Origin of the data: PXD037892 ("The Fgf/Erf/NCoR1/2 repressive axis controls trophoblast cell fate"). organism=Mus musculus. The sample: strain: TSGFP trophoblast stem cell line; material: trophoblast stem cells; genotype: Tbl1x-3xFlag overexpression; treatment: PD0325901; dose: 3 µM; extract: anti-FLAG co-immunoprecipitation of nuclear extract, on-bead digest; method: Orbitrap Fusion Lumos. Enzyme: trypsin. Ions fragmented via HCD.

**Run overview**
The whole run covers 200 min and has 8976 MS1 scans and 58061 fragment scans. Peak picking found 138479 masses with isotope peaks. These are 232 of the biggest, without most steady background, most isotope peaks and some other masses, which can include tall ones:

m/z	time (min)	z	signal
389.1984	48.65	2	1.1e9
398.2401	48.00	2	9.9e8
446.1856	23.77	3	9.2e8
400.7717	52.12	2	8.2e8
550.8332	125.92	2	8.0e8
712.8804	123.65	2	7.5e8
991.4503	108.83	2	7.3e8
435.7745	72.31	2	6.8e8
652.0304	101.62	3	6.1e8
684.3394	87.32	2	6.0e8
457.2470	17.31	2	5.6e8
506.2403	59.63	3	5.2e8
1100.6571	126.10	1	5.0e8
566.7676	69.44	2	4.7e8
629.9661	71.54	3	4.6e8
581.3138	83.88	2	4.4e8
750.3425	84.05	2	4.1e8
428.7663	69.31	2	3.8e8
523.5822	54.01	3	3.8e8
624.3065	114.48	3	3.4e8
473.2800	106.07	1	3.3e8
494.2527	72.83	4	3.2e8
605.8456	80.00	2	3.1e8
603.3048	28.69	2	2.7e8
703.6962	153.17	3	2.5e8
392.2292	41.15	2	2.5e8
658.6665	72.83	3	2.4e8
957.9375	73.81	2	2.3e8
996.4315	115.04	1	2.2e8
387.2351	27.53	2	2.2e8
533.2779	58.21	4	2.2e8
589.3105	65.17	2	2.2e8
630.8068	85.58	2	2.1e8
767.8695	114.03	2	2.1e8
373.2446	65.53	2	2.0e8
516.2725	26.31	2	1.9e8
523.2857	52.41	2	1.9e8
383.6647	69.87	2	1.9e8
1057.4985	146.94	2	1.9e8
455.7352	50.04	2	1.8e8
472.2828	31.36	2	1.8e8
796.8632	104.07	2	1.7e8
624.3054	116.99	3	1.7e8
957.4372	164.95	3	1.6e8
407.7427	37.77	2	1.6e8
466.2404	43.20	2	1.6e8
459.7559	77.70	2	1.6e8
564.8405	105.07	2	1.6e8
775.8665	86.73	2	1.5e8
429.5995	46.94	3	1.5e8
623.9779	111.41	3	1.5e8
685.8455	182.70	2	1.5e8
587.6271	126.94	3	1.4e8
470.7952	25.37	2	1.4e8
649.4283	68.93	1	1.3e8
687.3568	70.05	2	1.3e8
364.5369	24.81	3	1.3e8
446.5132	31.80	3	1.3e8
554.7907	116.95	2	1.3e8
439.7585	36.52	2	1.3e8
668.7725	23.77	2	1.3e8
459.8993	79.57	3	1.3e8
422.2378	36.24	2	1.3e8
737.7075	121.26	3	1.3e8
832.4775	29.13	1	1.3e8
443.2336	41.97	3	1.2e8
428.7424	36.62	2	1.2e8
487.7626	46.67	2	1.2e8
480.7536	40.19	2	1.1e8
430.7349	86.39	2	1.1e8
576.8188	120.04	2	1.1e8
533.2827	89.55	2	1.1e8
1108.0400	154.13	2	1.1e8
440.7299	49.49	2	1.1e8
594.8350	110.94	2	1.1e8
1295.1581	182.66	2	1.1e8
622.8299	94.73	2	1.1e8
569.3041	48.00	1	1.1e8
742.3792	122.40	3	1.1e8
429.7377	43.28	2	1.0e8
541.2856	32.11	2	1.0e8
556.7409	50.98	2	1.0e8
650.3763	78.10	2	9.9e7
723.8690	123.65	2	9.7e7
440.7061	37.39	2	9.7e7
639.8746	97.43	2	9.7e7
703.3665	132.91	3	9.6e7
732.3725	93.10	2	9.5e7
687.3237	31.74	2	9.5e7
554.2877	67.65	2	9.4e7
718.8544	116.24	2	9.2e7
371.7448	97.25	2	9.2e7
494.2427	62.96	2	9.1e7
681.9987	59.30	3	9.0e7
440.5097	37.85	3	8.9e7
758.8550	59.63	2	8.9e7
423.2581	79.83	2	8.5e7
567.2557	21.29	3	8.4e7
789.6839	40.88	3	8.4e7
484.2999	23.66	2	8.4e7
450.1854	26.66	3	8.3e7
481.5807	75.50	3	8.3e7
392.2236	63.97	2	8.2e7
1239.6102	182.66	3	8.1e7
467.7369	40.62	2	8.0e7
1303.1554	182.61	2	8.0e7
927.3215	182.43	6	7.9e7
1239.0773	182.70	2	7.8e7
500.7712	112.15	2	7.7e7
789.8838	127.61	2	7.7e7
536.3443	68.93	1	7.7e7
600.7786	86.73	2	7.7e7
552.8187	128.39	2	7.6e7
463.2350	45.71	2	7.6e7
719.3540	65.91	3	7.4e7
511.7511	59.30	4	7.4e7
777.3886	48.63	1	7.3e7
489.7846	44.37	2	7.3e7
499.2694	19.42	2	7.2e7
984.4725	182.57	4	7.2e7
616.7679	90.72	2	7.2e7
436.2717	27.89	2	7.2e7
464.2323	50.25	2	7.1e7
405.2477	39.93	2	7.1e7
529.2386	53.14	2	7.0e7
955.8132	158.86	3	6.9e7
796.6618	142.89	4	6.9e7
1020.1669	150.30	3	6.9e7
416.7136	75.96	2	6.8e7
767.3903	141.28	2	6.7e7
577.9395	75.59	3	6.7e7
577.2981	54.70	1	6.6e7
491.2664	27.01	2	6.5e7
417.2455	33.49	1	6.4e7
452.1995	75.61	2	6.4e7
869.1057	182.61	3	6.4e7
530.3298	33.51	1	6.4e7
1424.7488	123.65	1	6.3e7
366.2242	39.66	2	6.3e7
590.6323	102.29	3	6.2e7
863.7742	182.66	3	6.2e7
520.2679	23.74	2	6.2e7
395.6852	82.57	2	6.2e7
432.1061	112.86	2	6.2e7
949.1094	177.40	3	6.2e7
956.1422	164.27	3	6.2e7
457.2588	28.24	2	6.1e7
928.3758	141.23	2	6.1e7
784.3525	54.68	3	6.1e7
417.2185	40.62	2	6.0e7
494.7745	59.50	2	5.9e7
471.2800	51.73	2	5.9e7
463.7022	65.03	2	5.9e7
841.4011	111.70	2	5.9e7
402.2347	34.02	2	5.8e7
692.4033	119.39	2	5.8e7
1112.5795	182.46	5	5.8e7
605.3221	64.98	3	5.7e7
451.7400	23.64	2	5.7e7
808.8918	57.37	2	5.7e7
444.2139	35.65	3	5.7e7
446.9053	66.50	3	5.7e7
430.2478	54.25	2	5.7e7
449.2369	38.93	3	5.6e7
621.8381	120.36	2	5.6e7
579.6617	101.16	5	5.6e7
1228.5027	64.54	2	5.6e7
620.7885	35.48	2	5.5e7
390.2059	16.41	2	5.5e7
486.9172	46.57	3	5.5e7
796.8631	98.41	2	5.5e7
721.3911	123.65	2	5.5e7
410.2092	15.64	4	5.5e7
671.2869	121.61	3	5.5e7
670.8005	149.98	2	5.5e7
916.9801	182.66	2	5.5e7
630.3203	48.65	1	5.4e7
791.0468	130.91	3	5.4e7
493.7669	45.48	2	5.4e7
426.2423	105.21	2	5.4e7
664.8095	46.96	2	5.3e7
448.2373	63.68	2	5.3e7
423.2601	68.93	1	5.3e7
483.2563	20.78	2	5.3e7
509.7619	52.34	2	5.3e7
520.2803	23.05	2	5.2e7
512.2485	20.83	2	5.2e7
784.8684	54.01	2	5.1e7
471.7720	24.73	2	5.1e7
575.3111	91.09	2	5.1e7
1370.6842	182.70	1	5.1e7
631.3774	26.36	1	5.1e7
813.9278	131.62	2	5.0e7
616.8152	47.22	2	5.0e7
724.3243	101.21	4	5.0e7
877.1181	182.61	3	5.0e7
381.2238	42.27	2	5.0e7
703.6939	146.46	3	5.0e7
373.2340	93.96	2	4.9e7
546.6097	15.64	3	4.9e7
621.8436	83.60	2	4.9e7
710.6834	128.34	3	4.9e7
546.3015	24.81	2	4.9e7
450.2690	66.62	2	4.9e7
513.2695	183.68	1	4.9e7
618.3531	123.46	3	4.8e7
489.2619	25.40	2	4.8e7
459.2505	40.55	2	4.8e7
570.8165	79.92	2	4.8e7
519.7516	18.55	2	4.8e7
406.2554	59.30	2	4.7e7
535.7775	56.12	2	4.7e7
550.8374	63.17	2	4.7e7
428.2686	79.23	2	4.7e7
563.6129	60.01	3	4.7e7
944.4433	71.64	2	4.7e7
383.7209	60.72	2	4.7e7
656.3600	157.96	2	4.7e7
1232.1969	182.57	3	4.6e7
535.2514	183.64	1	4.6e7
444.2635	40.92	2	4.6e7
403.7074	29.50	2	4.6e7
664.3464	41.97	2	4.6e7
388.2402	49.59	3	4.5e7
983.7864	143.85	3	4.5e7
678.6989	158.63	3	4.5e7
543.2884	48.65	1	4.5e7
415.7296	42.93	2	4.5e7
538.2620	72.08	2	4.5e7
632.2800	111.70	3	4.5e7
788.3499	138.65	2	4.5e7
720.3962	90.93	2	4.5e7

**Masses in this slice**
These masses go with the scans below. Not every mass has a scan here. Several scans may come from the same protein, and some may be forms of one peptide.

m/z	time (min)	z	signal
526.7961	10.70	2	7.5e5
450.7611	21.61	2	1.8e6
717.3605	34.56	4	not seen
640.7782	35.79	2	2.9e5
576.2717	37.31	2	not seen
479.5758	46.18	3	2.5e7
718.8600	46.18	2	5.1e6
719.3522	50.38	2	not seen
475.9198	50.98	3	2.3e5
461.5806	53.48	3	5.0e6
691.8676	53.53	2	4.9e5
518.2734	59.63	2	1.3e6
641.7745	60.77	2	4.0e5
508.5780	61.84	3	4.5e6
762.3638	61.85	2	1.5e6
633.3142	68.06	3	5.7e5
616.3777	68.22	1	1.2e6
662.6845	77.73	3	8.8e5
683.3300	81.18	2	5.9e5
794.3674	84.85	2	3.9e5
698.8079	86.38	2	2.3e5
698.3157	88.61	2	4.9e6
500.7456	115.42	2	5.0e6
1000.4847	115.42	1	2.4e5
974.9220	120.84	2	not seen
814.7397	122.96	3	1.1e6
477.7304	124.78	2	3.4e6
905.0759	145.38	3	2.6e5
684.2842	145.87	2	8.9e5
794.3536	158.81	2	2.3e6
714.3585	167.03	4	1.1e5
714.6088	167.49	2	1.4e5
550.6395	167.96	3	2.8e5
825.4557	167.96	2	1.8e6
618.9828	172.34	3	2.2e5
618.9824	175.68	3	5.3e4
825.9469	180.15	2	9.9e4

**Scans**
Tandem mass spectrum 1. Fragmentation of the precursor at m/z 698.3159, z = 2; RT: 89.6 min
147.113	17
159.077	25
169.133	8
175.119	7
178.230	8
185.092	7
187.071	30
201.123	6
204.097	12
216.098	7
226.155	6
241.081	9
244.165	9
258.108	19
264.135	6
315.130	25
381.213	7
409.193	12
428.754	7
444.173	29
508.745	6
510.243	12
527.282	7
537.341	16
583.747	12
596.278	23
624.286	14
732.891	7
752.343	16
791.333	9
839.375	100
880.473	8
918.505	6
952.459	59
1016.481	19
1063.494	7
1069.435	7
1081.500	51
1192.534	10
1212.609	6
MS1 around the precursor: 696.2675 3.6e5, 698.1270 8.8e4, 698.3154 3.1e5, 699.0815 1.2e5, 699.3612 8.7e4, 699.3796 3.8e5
Annotated peaks: y1 (147.11), y3 (409.19), y4 (510.24), y5 (624.29), y6 (752.34), y7 (839.38), y8 (952.46), y9 (1081.50), b2 (187.07), b3 (315.13), b4 (444.17), y9-H2O (1063.49), y10-NH3 (1192.53), y10-H2O 2+ (596.28), a2 (159.08), internal LS (201.12), internal SQ (216.10), internal QE (258.11)
Likeliest peptide: DAQELSQNTC[Methylthio]IK
How sure: 0.99

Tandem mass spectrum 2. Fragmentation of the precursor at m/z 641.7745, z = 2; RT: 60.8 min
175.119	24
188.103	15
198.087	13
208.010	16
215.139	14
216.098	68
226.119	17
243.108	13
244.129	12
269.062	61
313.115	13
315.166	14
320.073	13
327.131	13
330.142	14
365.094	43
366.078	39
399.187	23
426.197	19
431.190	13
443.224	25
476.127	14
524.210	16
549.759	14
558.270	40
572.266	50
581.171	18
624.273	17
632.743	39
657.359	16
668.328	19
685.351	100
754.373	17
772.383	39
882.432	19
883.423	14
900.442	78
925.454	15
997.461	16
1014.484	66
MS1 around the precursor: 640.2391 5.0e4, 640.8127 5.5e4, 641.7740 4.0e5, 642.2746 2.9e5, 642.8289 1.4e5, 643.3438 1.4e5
Annotated peaks: y2 (269.06), b2 (244.13), b3 (315.17), b4 (443.22), b5 (572.27), b6 (685.35), b7 (772.38), b8 (900.44), b9 (1014.48), b10 2+ (558.27), y3-H2O (365.09), y3-NH3 (366.08), y5-NH3 (581.17), b2-H2O (226.12), b4-NH3 (426.20), b6-NH3 (668.33), b7-H2O (754.37), b8-H2O (882.43), b8-NH3 (883.42), b9-NH3 (997.46), b10-NH3 2+ (549.76), a6 (657.36), internal SQ-CO (188.10), internal SQ-H2O (198.09), internal SQ (216.10), internal QN (243.11), internal SQN (330.14), internal SQNT (431.19)
Likeliest peptide: KDAQELSQNTC[Methylthio]
How sure: 0.99

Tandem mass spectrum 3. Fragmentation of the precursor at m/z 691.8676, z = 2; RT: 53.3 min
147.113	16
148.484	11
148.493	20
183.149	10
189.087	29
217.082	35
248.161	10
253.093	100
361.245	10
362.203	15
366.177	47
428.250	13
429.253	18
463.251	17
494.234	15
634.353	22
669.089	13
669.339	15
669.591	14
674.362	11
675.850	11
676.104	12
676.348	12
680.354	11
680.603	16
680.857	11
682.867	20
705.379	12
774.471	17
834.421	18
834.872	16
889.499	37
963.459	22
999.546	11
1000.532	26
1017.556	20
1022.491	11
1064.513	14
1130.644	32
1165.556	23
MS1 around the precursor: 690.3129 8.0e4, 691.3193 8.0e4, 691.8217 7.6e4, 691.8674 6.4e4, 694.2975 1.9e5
Annotated peaks: y1 (147.11), y2 (248.16), y3 (361.25), y7 (774.47), y8 (889.50), y9 (1017.56), y10 (1130.64), y11 2+ (634.35), b2 (253.09), b3 (366.18), b4 (494.23), b9 (1022.49), y9-H2O (999.55), y9-NH3 (1000.53), p-H2O 2+ (682.87)
Likeliest peptide: DHLQN[Deamidated]GKLDLTK
How sure: 0.98

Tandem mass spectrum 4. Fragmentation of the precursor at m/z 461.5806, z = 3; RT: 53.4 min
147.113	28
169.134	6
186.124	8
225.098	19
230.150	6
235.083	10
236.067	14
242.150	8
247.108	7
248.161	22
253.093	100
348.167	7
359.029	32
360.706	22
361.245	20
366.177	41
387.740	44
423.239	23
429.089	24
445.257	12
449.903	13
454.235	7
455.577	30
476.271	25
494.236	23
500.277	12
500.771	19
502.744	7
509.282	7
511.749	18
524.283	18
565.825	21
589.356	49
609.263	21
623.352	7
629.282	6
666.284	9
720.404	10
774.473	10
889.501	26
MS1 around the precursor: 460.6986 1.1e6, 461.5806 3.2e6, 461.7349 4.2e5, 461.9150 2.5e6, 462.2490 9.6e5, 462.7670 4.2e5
Same neutral mass as scan 3, in a different charge state and at about the same time. Shared peaks include that scan's b2, b3, b4, y1, y2, y3, y7 and y8.
Annotated peaks: y1 (147.11), y2 (248.16), y3 (361.25), y4 (476.27), y5 (589.36), y7 (774.47), y7 2+ (387.74), y8 (889.50), y8 2+ (445.26), y9 2+ (509.28), y10 2+ (565.83), y11 3+ (423.24), b2 (253.09), b3 (366.18), b4 (494.24), b5 (609.26), b6 (666.28), b8 2+ (454.24), b9 2+ (511.75), y2-H2O (230.15), y9-H2O 2+ (500.28), y9-NH3 2+ (500.77), b2-H2O (235.08), b3-H2O (348.17), b9-H2O 2+ (502.74), a2 (225.10), p-H2O 3+ (455.58), internal GK (186.12), internal LQ (242.15)
Likeliest peptide: DHLQN[Deamidated]GKLDLTK
How sure: 0.99

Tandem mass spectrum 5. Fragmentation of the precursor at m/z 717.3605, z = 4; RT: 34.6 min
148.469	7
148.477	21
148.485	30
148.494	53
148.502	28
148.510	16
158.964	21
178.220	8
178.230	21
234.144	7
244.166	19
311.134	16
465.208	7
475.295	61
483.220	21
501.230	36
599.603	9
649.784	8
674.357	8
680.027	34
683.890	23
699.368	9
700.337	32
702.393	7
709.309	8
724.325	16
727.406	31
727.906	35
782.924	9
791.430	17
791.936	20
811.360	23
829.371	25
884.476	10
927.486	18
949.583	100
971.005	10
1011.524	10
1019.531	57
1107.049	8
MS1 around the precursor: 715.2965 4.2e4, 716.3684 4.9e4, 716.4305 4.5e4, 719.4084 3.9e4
Annotated peaks: -
Likeliest peptide: no reliable match

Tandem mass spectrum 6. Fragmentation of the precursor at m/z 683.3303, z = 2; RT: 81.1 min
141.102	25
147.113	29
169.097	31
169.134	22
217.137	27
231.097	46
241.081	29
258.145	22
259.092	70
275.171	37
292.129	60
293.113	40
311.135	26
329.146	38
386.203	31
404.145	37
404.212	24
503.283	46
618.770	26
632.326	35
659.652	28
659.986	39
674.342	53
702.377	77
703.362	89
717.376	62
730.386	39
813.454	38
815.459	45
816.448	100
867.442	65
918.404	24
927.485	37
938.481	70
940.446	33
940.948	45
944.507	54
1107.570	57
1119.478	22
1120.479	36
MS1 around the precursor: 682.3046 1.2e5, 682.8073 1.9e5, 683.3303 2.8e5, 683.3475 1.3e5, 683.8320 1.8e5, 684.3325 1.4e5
Annotated peaks: y1 (147.11), y2 (275.17), y3 (404.21), y4 (503.28), y5 (632.33), y6 (703.36), y7 (816.45), y8 (944.51), y9 (1107.57), b2 (259.09), y2-NH3 (258.15), y3-H2O (386.20), y8-NH3 (927.49), b2-H2O (241.08), b3-H2O (404.15), a2 (231.10), internal YQ (292.13), internal EY (293.11)
Likeliest peptide: EEYQLAQ[Deamidated]VEQK
How sure: 0.98

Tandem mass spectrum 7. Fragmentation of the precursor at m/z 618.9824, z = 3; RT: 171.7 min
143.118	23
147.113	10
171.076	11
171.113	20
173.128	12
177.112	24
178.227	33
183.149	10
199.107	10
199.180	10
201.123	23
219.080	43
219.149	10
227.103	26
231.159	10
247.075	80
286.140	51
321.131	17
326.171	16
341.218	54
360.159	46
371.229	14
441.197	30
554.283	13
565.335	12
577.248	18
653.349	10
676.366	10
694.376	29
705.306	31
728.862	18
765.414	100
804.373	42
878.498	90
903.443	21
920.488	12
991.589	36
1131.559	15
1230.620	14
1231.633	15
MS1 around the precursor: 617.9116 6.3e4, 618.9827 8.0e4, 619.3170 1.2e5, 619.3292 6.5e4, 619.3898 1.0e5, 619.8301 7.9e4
Annotated peaks: y1 (147.11), y3 (341.22), y5 (577.25), y6 (705.31), y7 (804.37), y8 (903.44), y10 (1131.56), y11 (1230.62), y13 2+ (728.86), b2 (171.11), b3 (286.14), a2 (143.12), internal DIP (326.17), internal PEVD (441.20), internal PEVDL (554.28), internal PEVDLV (653.35), y11 M+1 (1231.63)
Likeliest peptide: GLDIPEVDLVVQSC[Methylthio]PPK
How sure: 0.99

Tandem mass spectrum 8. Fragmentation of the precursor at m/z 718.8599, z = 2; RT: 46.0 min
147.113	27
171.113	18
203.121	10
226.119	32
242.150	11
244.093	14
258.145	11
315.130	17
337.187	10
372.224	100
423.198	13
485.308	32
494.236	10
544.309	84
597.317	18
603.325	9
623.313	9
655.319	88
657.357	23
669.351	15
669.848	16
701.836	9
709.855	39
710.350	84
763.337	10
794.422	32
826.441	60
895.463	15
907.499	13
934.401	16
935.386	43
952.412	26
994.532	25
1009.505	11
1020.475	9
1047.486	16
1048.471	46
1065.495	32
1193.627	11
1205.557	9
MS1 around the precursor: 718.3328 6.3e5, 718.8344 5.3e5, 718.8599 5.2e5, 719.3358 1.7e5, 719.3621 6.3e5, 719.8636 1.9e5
Annotated peaks: y1 (147.11), y3 (372.22), y4 (485.31), y6 (657.36), y7 (794.42), y8 (907.50), y9 (994.53), y11 (1193.63), y11 2+ (597.32), b2 (244.09), b3 (315.13), b9 (952.41), b10 (1065.50), y2-NH3 (258.15), b7-NH3 (763.34), b9-H2O (934.40), b9-NH3 (935.39), b10-H2O (1047.49), b10-NH3 (1048.47), p-H2O 2+ (709.86), p-NH3 2+ (710.35), internal PQ (226.12), internal LHGD (423.20)
Likeliest peptide: QDAQSLHGDIPQK
How sure: 0.99

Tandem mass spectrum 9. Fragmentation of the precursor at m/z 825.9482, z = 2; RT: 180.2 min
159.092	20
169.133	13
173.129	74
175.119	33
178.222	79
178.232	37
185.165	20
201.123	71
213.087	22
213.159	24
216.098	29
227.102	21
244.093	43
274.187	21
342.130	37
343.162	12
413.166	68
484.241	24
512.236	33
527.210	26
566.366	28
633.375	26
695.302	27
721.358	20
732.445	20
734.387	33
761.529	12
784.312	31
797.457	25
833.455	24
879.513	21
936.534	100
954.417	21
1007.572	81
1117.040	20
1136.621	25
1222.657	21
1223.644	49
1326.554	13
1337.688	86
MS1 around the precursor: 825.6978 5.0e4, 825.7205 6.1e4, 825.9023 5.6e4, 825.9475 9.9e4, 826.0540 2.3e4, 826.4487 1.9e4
Annotated peaks: y1 (175.12), y5 (633.38), y6 (732.45), y7 (879.51), y8 (936.53), y9 (1007.57), y10 (1136.62), y11 (1223.64), y12 (1337.69), b2 (201.12), a2 (173.13)
Likeliest peptide: SLINSQ[Deamidated]AGFVTMILR
How sure: 0.90
Also possible: SLIN[Deamidated]SQAGFVTMILR [0.05]

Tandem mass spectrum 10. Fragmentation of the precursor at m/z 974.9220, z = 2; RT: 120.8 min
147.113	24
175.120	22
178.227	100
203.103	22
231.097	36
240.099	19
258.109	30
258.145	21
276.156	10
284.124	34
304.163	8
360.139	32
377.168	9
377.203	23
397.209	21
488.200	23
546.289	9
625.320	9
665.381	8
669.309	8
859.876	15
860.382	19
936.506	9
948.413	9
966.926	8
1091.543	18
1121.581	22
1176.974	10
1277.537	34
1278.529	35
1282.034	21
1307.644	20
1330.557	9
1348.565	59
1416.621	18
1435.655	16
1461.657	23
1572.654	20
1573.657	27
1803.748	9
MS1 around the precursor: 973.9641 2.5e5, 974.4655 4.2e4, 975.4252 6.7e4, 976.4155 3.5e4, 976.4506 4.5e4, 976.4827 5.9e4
Annotated peaks: -
Likeliest peptide: unidentified

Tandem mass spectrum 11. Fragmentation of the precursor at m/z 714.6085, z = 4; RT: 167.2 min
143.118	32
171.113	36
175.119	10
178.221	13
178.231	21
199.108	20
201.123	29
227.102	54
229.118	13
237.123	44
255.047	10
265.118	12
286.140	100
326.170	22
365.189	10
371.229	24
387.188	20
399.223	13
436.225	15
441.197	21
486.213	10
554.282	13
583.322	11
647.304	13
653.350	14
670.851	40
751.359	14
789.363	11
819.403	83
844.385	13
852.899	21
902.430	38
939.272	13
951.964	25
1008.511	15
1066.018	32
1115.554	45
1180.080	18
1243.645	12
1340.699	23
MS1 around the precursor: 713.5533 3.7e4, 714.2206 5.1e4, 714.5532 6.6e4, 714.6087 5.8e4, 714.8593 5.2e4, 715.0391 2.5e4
Annotated peaks: y1 (175.12), y10 (1243.65), y11 (1340.70), y11 2+ (670.85), y14 2+ (852.90), y15 2+ (902.43), y16 2+ (951.96), y17 2+ (1008.51), y18 2+ (1066.02), y19 2+ (1115.55), y20 2+ (1180.08), y21 3+ (819.40), b2 (171.11), b3 (286.14), b4 (399.22), y14-NH3 2+ (844.39), a2 (143.12), a4 (371.23), internal PE-CO (199.11), internal LD-CO (201.12), internal PE (227.10), internal LD (229.12), internal DIP (326.17), internal PEVD (441.20), internal PEVDL (554.28), internal PEVDLV (653.35)
Likeliest peptide: GLDIPEVDLVVQSC[Methylthio]PPKDVESYIHR as its M+1 isotope
How sure: 0.99

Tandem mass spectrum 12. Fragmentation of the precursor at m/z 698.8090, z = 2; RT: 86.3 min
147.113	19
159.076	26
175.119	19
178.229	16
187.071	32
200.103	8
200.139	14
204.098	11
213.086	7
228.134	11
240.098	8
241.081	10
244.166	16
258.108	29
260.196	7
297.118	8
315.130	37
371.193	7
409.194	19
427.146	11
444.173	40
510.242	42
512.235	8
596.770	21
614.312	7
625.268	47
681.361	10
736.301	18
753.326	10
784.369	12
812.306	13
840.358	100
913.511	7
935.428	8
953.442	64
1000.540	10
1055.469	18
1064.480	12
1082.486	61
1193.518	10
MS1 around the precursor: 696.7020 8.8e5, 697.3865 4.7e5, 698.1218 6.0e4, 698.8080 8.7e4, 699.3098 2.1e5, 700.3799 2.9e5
Relative to scan 1, the neutral mass is about 0.99 Da heavier. The peaks in common include that scan's b2, b3, b4, y1, y3 and y4. Moved by the same mass: scan 1's y5 to 625.27, y6 to 753.33, y7 to 840.36, y8 to 953.44, y9 to 1082.49.
Annotated peaks: y1 (147.11), y2 (260.20), y3 (409.19), y4 (510.24), y5 (625.27), y6 (753.33), y7 (840.36), y8 (953.44), y9 (1082.49), b2 (187.07), b3 (315.13), b4 (444.17), y6-NH3 (736.30), y8-H2O (935.43), y9-H2O (1064.48), y10-NH3 (1193.52), y10-H2O 2+ (596.77), b3-H2O (297.12), b4-NH3 (427.15), a2 (159.08), internal AQ (200.10), internal QE-H2O (240.10), internal QE (258.11), internal QEL (371.19)
Likeliest peptide: DAQELSQN[Deamidated]TC[Methylthio]IK
How sure: 0.99

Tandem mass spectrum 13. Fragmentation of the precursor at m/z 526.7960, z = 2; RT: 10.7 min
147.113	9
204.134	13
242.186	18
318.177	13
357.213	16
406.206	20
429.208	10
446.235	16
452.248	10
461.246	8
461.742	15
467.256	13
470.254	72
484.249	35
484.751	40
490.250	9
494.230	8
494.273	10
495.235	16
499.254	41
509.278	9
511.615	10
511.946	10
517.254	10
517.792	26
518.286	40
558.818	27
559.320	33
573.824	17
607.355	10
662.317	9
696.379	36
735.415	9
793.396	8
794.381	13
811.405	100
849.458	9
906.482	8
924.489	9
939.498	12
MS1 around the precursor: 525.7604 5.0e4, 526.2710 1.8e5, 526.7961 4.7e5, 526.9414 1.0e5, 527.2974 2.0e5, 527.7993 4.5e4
Annotated peaks: y1 (147.11), y2 (204.13), y3 (318.18), y4 (446.24), y5 (559.32), y6 (696.38), y7 (811.41), y7 2+ (406.21), y8 (939.50), y8 2+ (470.25), b2 (242.19), b3 (357.21), b4 (494.27), b5 (607.36), b6 (735.42), b7 (849.46), b8 (906.48), y4-NH3 (429.21), y7-H2O (793.40), y7-NH3 (794.38), y8-H2O 2+ (461.25), y8-NH3 2+ (461.74), p-H2O 2+ (517.79), p-NH3 2+ (518.29)
Likeliest peptide: IKDHLQNGK
How sure: 0.99

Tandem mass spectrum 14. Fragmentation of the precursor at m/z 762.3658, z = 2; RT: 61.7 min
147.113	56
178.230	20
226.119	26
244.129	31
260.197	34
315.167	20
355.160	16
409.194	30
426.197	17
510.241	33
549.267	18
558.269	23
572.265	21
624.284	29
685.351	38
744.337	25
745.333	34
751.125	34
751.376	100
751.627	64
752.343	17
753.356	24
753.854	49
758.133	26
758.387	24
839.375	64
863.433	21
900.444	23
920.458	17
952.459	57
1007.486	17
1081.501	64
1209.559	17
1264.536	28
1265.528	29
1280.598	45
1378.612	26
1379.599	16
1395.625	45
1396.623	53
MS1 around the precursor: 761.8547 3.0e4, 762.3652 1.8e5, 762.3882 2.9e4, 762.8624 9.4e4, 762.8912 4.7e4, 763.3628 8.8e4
Compared with scan 1, this peptide measures about 128.10 Da heavier. Recurring here: scan 1's y1, y3, y4, y5, y6, y7, y8 and y9. Shifted by that mass: scan 1's b2 to 315.17 (b3 here), b4 to 572.27 (b5 here).
Annotated peaks: y1 (147.11), y2 (260.20), y3 (409.19), y4 (510.24), y5 (624.28), y6 (752.34), y7 (839.38), y8 (952.46), y9 (1081.50), y10 (1209.56), y11 (1280.60), y12 (1395.63), b2 (244.13), b3 (315.17), b5 (572.27), b6 (685.35), b8 (900.44), b10 2+ (558.27), b11 (1264.54), b2-H2O (226.12), b4-NH3 (426.20), b10-H2O 2+ (549.27), p-H2O 2+ (753.36), p-NH3 2+ (753.85), y12 M+1 (1396.62)
Likeliest peptide: KDAQELSQNTC[Methylthio]IK
How sure: 0.99

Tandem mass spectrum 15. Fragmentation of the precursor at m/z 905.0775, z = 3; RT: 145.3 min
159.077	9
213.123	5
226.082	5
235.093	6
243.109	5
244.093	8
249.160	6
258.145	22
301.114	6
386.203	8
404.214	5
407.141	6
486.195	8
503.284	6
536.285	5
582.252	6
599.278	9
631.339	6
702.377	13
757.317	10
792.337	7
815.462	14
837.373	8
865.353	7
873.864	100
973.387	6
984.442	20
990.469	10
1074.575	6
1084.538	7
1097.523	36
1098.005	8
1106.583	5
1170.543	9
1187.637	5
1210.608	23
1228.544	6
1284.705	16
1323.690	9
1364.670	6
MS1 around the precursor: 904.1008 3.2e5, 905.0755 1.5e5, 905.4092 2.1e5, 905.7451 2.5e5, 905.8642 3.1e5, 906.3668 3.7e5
Annotated peaks: y3 (404.21), y4 (503.28), y5 (631.34), y6 (702.38), y7 (815.46), y9 (1106.58), y11 (1364.67), y19 2+ (1228.54), b2 (159.08), b3 (258.15), b4 (407.14), y3-H2O (386.20)
Likeliest peptide: TGVC[Methylthio]IC[Methylthio]FYQNKEEYQLAQVEQK
How sure: 0.90
Likely interfering peptide: NENQLIIFADDTYPR, charge 2, m/z 904.95; its peaks: b2 (244.09), b4 (486.20), y4 (536.29), b5 (599.28), y7 (837.37), y8 (984.44), y9 (1097.52), y10 (1210.61), y11 (1323.69)

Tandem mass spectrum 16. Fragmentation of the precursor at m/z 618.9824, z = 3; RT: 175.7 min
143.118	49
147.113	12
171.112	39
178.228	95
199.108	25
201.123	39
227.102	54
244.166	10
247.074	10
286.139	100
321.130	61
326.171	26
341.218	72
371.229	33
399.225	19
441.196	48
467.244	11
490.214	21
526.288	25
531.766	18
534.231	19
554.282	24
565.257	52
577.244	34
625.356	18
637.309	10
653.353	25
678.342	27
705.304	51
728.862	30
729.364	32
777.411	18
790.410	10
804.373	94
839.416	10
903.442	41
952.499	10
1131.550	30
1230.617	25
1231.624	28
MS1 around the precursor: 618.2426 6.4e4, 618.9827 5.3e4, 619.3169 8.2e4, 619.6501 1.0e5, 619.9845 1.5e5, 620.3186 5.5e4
Same precursor as scan 7, but 4 min later. Shared peaks include that scan's y3, y5, y6, y7, y8, y10, y11 and y13 2+.
Annotated peaks: y1 (147.11), y2 (244.17), y3 (341.22), y4 (490.21), y5 (577.24), y6 (705.30), y7 (804.37), y8 (903.44), y10 (1131.55), y11 (1230.62), y13 2+ (728.86), b2 (171.11), b3 (286.14), b4 (399.23), b8 (839.42), b9 (952.50), a2 (143.12), a4 (371.23), internal PE-CO (199.11), internal PE (227.10), internal DIP (326.17), internal PEVD (441.20), internal PEVDL (554.28), internal PEVDLV (653.35), y13 2+ M+1 (729.36), y11 M+1 (1231.62)
Likeliest peptide: GLDIPEVDLVVQSC[Methylthio]PPK
How sure: 0.99

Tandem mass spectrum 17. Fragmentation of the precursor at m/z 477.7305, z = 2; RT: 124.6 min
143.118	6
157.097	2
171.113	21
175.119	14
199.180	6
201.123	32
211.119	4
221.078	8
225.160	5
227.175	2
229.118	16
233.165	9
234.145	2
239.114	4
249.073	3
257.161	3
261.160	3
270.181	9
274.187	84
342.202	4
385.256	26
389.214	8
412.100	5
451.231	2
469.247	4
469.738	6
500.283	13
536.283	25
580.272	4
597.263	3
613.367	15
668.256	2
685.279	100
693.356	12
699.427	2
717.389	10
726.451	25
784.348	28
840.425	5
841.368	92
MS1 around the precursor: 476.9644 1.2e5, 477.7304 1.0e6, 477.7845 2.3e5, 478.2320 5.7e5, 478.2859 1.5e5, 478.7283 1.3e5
Annotated peaks: y1 (175.12), y2 (274.19), y3 (389.21), y4 (536.28), y5 (685.28), y6 (784.35), y7 (841.37), b2 (171.11), b3 (270.18), y2-NH3 (257.16), y5-NH3 (668.26), a2 (143.12), internal GV (157.10), internal VC[Methylthio]-CO (221.08), internal VC[Methylthio] (249.07), internal C[Methylthio]FD (412.10)
Likeliest peptide: LGVC[Methylthio]FDVR
How sure: 0.99
Likely interfering peptide: DILIDPIR, charge 2, m/z 477.78; its peaks: b2 (229.12), b3 (342.20), y3 (385.26), y4 (500.28), y5 (613.37), y6 (726.45)

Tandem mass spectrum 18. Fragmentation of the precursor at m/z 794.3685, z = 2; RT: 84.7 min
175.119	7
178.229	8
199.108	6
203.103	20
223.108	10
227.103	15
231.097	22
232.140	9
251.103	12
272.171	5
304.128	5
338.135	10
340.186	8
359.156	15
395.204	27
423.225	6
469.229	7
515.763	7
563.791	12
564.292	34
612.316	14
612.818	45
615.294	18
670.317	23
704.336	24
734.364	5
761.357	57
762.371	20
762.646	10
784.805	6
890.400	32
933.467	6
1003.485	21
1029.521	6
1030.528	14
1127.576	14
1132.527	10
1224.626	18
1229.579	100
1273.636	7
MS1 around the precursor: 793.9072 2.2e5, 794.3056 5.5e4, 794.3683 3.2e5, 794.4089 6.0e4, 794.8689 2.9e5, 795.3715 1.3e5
Annotated peaks: y1 (175.12), y3 (395.20), y6 (704.34), y7 (761.36), y8 (890.40), y9 (1003.49), y10 (1132.53), y11 (1229.58), y11 2+ (615.29), b2 (231.10), b3 (359.16), y12-H2O 2+ (670.32), a2 (203.10), internal PE-CO (199.11), internal PE (227.10), internal PEL (340.19), internal PELE (469.23)
Likeliest peptide: TEQPELEGPPDGYR
How sure: 0.99

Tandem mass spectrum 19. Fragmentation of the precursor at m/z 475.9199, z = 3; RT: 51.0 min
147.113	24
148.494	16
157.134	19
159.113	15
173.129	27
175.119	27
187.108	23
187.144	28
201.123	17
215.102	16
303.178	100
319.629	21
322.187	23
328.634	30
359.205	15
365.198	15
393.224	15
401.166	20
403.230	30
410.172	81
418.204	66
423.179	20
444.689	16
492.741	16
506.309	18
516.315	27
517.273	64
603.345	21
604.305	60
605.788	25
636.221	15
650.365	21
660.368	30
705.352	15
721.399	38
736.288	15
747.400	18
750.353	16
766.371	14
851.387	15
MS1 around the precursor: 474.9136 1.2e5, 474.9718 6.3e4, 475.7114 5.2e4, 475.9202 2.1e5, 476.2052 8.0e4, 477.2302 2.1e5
Annotated peaks: y1 (175.12), y2 (303.18), y3 (418.20), y4 (517.27), y5 (604.31), y6 (705.35), b4 (393.22), b5 (506.31), b7 (650.37), b8 (721.40), a2 (157.13), internal SV-CO (159.11), internal IS-CO (173.13), internal SV (187.11), internal IS (201.12), internal VD (215.10), internal LAH (322.19)
Likeliest peptide: ALAHISGATSVDQR
How sure: 0.99

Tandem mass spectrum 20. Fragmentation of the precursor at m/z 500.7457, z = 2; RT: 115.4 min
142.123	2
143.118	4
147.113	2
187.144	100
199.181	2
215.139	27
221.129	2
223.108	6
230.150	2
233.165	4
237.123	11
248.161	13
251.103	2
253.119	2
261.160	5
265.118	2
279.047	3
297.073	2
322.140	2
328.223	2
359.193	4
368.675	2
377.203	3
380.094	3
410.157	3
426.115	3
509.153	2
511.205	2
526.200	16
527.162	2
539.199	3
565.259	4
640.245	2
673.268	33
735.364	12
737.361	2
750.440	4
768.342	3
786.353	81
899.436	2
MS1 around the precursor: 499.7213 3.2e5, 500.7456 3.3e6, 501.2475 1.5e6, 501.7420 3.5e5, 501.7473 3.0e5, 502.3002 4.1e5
Annotated peaks: y1 (147.11), y2 (248.16), y3 (377.20), y4 (526.20), y5 (673.27), y6 (786.35), y7 (899.44), b2 (215.14), b3 (328.22), y2-H2O (230.15), y3-H2O (359.19), y6-H2O (768.34), a2 (187.14), internal IF-CO (233.17), internal IF (261.16), internal C[Methylthio]E (279.05), internal FC[Methylthio] (297.07), internal C[Methylthio]ET (380.09), internal IFC[Methylthio] (410.16), internal FC[Methylthio]E (426.12), internal FC[Methylthio]ET (527.16), internal IFC[Methylthio]E (539.20)
Likeliest peptide: TIIFC[Methylthio]ETK
How sure: 0.99

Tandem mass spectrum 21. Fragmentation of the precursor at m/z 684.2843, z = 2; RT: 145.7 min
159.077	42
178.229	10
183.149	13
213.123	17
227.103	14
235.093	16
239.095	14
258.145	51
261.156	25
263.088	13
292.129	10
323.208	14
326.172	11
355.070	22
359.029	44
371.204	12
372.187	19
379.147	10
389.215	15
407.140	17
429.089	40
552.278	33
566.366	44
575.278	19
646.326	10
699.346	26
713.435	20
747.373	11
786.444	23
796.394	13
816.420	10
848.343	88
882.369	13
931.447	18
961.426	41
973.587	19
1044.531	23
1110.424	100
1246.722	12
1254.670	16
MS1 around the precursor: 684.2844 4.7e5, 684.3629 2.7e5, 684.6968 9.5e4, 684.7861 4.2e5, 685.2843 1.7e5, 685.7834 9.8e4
Relative to scan 15, the neutral mass is about 1345.66 Da lighter. Shared peaks include scan 15's b2, b3 and b4.
Annotated peaks: y2 (261.16), y3 (389.22), y4 (552.28), y5 (699.35), y6 (848.34), y7 (961.43), y8 (1110.42), b2 (159.08), b3 (258.15), b4 (407.14), y3-H2O (371.20), y3-NH3 (372.19), a4 (379.15), internal C[Methylthio]I-CO (235.09), internal C[Methylthio]I (263.09), internal YQ (292.13)
Likeliest peptide: TGVC[Methylthio]IC[Methylthio]FYQNK
How sure: 0.99

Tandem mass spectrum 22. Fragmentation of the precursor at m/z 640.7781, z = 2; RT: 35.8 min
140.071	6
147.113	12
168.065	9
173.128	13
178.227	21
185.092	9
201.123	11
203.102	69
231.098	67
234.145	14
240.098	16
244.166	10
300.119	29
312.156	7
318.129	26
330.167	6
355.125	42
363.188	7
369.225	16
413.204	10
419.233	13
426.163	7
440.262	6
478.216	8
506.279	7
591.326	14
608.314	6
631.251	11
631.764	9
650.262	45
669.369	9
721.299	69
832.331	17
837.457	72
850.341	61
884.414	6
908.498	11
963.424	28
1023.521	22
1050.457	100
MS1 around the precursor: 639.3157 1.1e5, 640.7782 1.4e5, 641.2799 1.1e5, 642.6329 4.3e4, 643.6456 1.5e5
Annotated peaks: y1 (147.11), y2 (234.15), y3 (363.19), y4 (478.22), y6 (650.26), y7 (721.30), y8 (850.34), y9 (963.42), y10 (1050.46), b2 (231.10), b3 (318.13), y8-H2O (832.33), b3-H2O (300.12), b4-H2O (413.20), a2 (203.10), internal SL-CO (173.13), internal SL (201.12), internal ESL-H2O (312.16), internal ESL (330.17)
Likeliest peptide: TESLEAGDDESK
How sure: 0.99

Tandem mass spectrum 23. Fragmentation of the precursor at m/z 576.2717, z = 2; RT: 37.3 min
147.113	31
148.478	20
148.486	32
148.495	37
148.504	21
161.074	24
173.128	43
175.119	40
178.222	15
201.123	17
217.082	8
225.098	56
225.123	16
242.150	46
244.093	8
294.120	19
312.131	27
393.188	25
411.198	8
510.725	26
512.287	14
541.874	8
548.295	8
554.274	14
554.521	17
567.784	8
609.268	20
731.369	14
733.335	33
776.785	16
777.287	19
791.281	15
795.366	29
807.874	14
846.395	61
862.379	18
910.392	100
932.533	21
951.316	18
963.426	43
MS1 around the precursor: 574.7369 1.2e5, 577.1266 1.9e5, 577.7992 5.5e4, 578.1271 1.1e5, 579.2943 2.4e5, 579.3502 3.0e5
Annotated peaks: y1 (175.12), y5 (609.27), y7 (795.37), y8 (910.39), b2 (242.15), y7-CH4SO (731.37), y8-CH4SO (846.40), y9-H2O 2+ (510.73), b2-NH3 (225.12)
Likeliest peptide: LQDSVM[Oxidation]EASR
How sure: 0.90

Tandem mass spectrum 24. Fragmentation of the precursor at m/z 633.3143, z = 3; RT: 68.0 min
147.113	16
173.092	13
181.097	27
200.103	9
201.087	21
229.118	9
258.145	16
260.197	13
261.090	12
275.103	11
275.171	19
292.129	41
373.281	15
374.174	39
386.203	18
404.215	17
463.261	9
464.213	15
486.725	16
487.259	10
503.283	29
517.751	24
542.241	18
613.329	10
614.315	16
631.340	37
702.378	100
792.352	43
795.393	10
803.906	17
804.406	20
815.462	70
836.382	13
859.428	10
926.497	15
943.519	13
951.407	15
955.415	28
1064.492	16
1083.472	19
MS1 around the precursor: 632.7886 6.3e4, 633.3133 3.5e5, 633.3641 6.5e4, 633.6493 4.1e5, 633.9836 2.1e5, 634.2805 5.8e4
Compared with scan 15, this peptide measures about 815.29 Da lighter. Recurring here: that scan's y3, y4, y5, y6 and y7.
Annotated peaks: y1 (147.11), y2 (275.17), y3 (404.22), y4 (503.28), y5 (631.34), y6 (702.38), y7 (815.46), y8 (943.52), y13 2+ (803.91), b2 (292.13), b6 (792.35), b7 (955.42), b8 (1083.47), b8 2+ (542.24), y2-NH3 (258.15), y3-H2O (386.20), y5-H2O (613.33), y5-NH3 (614.32), y8-NH3 (926.50), y8-H2O 2+ (463.26), y13-NH3 2+ (795.39), y14-NH3 2+ (859.43), b2-NH3 (275.10), internal AQ (200.10), internal VE (229.12), y13 2+ M+1 (804.41)
Likeliest peptide: YQNKEEYQLAQVEQK
How sure: 0.99

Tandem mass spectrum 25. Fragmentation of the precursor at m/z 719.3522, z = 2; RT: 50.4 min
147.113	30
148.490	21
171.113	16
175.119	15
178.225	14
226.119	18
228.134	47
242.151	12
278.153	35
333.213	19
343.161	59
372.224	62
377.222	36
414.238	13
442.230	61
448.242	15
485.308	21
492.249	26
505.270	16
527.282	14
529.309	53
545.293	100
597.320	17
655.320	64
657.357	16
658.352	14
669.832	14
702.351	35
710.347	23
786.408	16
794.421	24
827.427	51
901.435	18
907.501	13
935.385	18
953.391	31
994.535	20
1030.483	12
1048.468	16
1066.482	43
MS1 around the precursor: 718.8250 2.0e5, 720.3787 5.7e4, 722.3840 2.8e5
Against scan 8, this peptide measures about 0.98 Da heavier. The peaks in common include scan 8's y1, y3, y4, y6, y7, y8, y9 and y11 2+. Shifted by that mass: scan 8's b9 to 953.39, b10 to 1066.48.
Annotated peaks: y1 (147.11), y3 (372.22), y4 (485.31), y6 (657.36), y7 (794.42), y8 (907.50), y9 (994.54), y11 2+ (597.32), b9 (953.39), b10 (1066.48), b9-H2O (935.39), b10-H2O (1048.47), p-H2O 2+ (710.35)
Likeliest peptide: Q[Deamidated]DAQSLHGDIPQK
How sure: 0.75
Also possible: QDAQ[Deamidated]SLHGDIPQK [0.20]

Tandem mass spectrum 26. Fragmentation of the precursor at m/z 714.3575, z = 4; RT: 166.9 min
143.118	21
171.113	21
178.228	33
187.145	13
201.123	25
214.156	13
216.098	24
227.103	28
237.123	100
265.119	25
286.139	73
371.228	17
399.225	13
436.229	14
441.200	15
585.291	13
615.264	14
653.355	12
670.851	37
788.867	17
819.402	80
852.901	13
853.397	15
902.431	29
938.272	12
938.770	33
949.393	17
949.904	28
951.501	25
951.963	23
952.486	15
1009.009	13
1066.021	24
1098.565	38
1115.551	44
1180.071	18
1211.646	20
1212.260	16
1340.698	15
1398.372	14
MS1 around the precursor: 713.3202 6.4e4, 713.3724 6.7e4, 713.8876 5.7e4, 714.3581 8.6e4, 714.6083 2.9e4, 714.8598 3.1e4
Compared with scan 7, this peptide measures about 999.48 Da heavier. Shared peaks include that scan's b2 and b3. Moved by the same mass: that scan's y3 to 1340.70 (y11 here).
Annotated peaks: y11 (1340.70), y11 2+ (670.85), y13 2+ (788.87), y14 2+ (852.90), y15 2+ (902.43), y16 2+ (951.96), y18 2+ (1066.02), y19 2+ (1115.55), y20 2+ (1180.07), y21 3+ (819.40), b2 (171.11), b3 (286.14), b4 (399.23), b9 (952.49), a2 (143.12), a4 (371.23), internal QS (216.10), internal PE (227.10), internal PEVD (441.20), internal PEVDLV (653.36), y14 2+ M+1 (853.40)
Likeliest peptide: GLDIPEVDLVVQSC[Methylthio]PPKDVESYIHR
How sure: 0.90

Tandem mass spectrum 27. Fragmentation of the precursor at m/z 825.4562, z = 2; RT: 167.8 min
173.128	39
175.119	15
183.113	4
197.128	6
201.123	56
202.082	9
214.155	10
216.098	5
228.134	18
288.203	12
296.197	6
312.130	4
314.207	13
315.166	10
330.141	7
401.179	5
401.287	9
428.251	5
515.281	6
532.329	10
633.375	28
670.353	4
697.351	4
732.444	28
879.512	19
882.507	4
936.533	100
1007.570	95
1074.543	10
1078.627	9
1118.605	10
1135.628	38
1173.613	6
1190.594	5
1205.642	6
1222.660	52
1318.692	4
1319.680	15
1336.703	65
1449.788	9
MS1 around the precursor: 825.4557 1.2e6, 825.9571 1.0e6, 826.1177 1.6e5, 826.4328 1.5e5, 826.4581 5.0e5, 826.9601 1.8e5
Relative to scan 9, this peptide measures about 0.98 Da lighter. The peaks in common include scan 9's b2, y1, y5, y6, y7, y8 and y9. Shifted by that mass: that scan's y10 to 1135.63, y11 to 1222.66, y12 to 1336.70.
Annotated peaks: y1 (175.12), y2 (288.20), y3 (401.29), y4 (532.33), y5 (633.38), y6 (732.44), y7 (879.51), y8 (936.53), y9 (1007.57), y10 (1135.63), y11 (1222.66), y12 (1336.70), y13 (1449.79), b2 (201.12), b3 (314.21), b4 (428.25), b5 (515.28), y11-NH3 (1205.64), y12-H2O (1318.69), y12-NH3 (1319.68), b2-H2O (183.11), b3-H2O (296.20), b7-NH3 (697.35), a2 (173.13), internal NS (202.08), internal SQ (216.10), internal IN (228.13), internal NSQ-H2O (312.13), internal INS (315.17), internal NSQ (330.14), internal NSQA (401.18)
Likeliest peptide: SLINSQAGFVTMILR
How sure: 0.99

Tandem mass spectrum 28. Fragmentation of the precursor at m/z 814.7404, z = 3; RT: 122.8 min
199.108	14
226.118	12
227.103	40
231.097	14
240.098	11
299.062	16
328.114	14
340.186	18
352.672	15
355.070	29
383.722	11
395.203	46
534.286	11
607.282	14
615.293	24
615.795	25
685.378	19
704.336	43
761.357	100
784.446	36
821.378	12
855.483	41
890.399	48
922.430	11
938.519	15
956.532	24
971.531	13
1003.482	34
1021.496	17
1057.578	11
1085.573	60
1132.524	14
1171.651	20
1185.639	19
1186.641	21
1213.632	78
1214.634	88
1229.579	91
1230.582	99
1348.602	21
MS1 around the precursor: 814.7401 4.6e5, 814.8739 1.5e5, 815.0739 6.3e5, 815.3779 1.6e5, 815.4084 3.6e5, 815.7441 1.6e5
Relative to scan 18, the neutral mass is about 854.48 Da heavier. The peaks in common include that scan's y3, y6, y7, y8, y9, y10, y11 and y11 2+. Moved by the same mass: that scan's b2 to 1085.57 (b9 here), b3 to 1213.63 (b10 here).
Annotated peaks: y3 (395.20), y5 (607.28), y6 (704.34), y6 2+ (352.67), y7 (761.36), y8 (890.40), y9 (1003.48), y10 (1132.52), y11 (1229.58), y11 2+ (615.29), b5 (685.38), b6 (784.45), b7 (855.48), b8 (956.53), b9 (1085.57), b10 (1213.63), y15-NH3 2+ (821.38), b6-H2O 2+ (383.72), b8-H2O (938.52), b9-H2O 2+ (534.29), a9 (1057.58), a10 (1185.64), internal PE-CO (199.11), internal QP (226.12), internal PE (227.10), internal TE (231.10), internal PEL (340.19), y11 2+ M+1 (615.80), a10 M+1 (1186.64), b10 M+1 (1214.63), y11 M+1 (1230.58)
Likeliest peptide: RWQLTVATEQPELEGPPDGYR
How sure: 0.99

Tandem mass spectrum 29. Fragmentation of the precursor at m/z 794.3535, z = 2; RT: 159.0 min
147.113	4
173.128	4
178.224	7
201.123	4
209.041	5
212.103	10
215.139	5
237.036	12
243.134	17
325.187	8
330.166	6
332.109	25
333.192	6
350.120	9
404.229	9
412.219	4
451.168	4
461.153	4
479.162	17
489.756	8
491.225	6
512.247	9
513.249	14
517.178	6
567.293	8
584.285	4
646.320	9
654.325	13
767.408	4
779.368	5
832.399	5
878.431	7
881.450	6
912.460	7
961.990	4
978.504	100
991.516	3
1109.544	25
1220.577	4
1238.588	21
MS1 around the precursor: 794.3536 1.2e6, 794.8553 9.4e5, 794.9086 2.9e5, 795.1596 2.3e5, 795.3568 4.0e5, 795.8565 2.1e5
Annotated peaks: y1 (147.11), y2 (333.19), y3 (404.23), y4 (567.29), y5 (654.33), y6 (767.41), y7 (881.45), y8 (978.50), y8 2+ (489.76), y9 (1109.54), y10 (1238.59), b2 (237.04), b3 (350.12), b4 (479.16), y10-H2O (1220.58), b3-H2O (332.11), b4-H2O (461.15), a2 (209.04), a4 (451.17), internal SI-CO (173.13), internal SI (201.12), internal PN (212.10), internal IE-CO (215.14), internal IE (243.13), internal PNI (325.19), internal SIE (330.17), internal PNIS (412.22), internal PNISYA (646.32)
Likeliest peptide: C[Methylthio]SIEMPNISYAWK
How sure: 0.99

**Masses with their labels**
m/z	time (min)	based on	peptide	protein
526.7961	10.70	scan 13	IKDHLQNGK	Ddx21
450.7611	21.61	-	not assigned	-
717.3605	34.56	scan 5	not assigned	-
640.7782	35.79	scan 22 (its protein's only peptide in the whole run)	TESLEAGDDESK	Zc3h13 (rests on one peptide)
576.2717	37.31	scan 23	LQDSVM[Oxidation]EASR	Rad21
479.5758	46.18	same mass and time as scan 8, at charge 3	QDAQSLHGDIPQK	Ddx21
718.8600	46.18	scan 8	QDAQSLHGDIPQK	Ddx21
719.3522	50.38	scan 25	Q[Deamidated]DAQSLHGDIPQK (site uncertain)	Ddx21
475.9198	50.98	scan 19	ALAHISGATSVDQR	Ddx21
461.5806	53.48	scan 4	DHLQN[Deamidated]GKLDLTK	Ddx21
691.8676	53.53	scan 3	DHLQN[Deamidated]GKLDLTK	Ddx21
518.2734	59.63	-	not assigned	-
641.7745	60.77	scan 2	KDAQELSQNTC[Methylthio]	Ddx21
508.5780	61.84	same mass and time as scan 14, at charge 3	KDAQELSQNTC[Methylthio]IK	Ddx21
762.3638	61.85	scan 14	KDAQELSQNTC[Methylthio]IK	Ddx21
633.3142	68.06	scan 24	YQNKEEYQLAQVEQK	Ddx21
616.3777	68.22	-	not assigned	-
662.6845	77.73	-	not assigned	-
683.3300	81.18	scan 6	EEYQLAQ[Deamidated]VEQK	Ddx21
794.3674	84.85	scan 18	TEQPELEGPPDGYR	Ddx21
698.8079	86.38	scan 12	DAQELSQN[Deamidated]TC[Methylthio]IK	Ddx21
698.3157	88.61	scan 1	DAQELSQNTC[Methylthio]IK	Ddx21
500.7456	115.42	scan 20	TIIFC[Methylthio]ETK	Ddx21
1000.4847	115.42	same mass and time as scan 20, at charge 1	TIIFC[Methylthio]ETK	Ddx21
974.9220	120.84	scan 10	not assigned	-
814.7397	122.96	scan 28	RWQLTVATEQPELEGPPDGYR	Ddx21
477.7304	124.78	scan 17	LGVC[Methylthio]FDVR	Ddx21
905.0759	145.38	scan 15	TGVC[Methylthio]IC[Methylthio]FYQNKEEYQLAQVEQK	Ddx21
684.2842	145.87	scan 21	TGVC[Methylthio]IC[Methylthio]FYQNK	Ddx21
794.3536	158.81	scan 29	C[Methylthio]SIEMPNISYAWK	Ddx21
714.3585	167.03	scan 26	GLDIPEVDLVVQSC[Methylthio]PPKDVESYIHR	Ddx21
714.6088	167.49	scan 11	GLDIPEVDLVVQSC[Methylthio]PPKDVESYIHR as its M+1 isotope	Ddx21
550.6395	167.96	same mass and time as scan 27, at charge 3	SLINSQAGFVTMILR	Ddx21
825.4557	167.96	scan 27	SLINSQAGFVTMILR	Ddx21
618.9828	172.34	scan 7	GLDIPEVDLVVQSC[Methylthio]PPK	Ddx21
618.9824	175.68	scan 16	GLDIPEVDLVVQSC[Methylthio]PPK	Ddx21
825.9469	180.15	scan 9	SLINSQ[Deamidated]AGFVTMILR (site uncertain)	Ddx21

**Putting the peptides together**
- Scans 1, 2, 3, 4, 6, 7, 8, 9, 11, 12, 13, 14, 15, 16, 17, 18, 19, 20, 21, 24, 25, 26, 27, 28 and 29: 19 peptides of Nucleolar RNA helicase 2 (Ddx21, Q9JIK5). These scans cover residues 391-404, 513-546, 572-596, 606-627, 686-727, 751-758 and 774-794 of its 851 residues.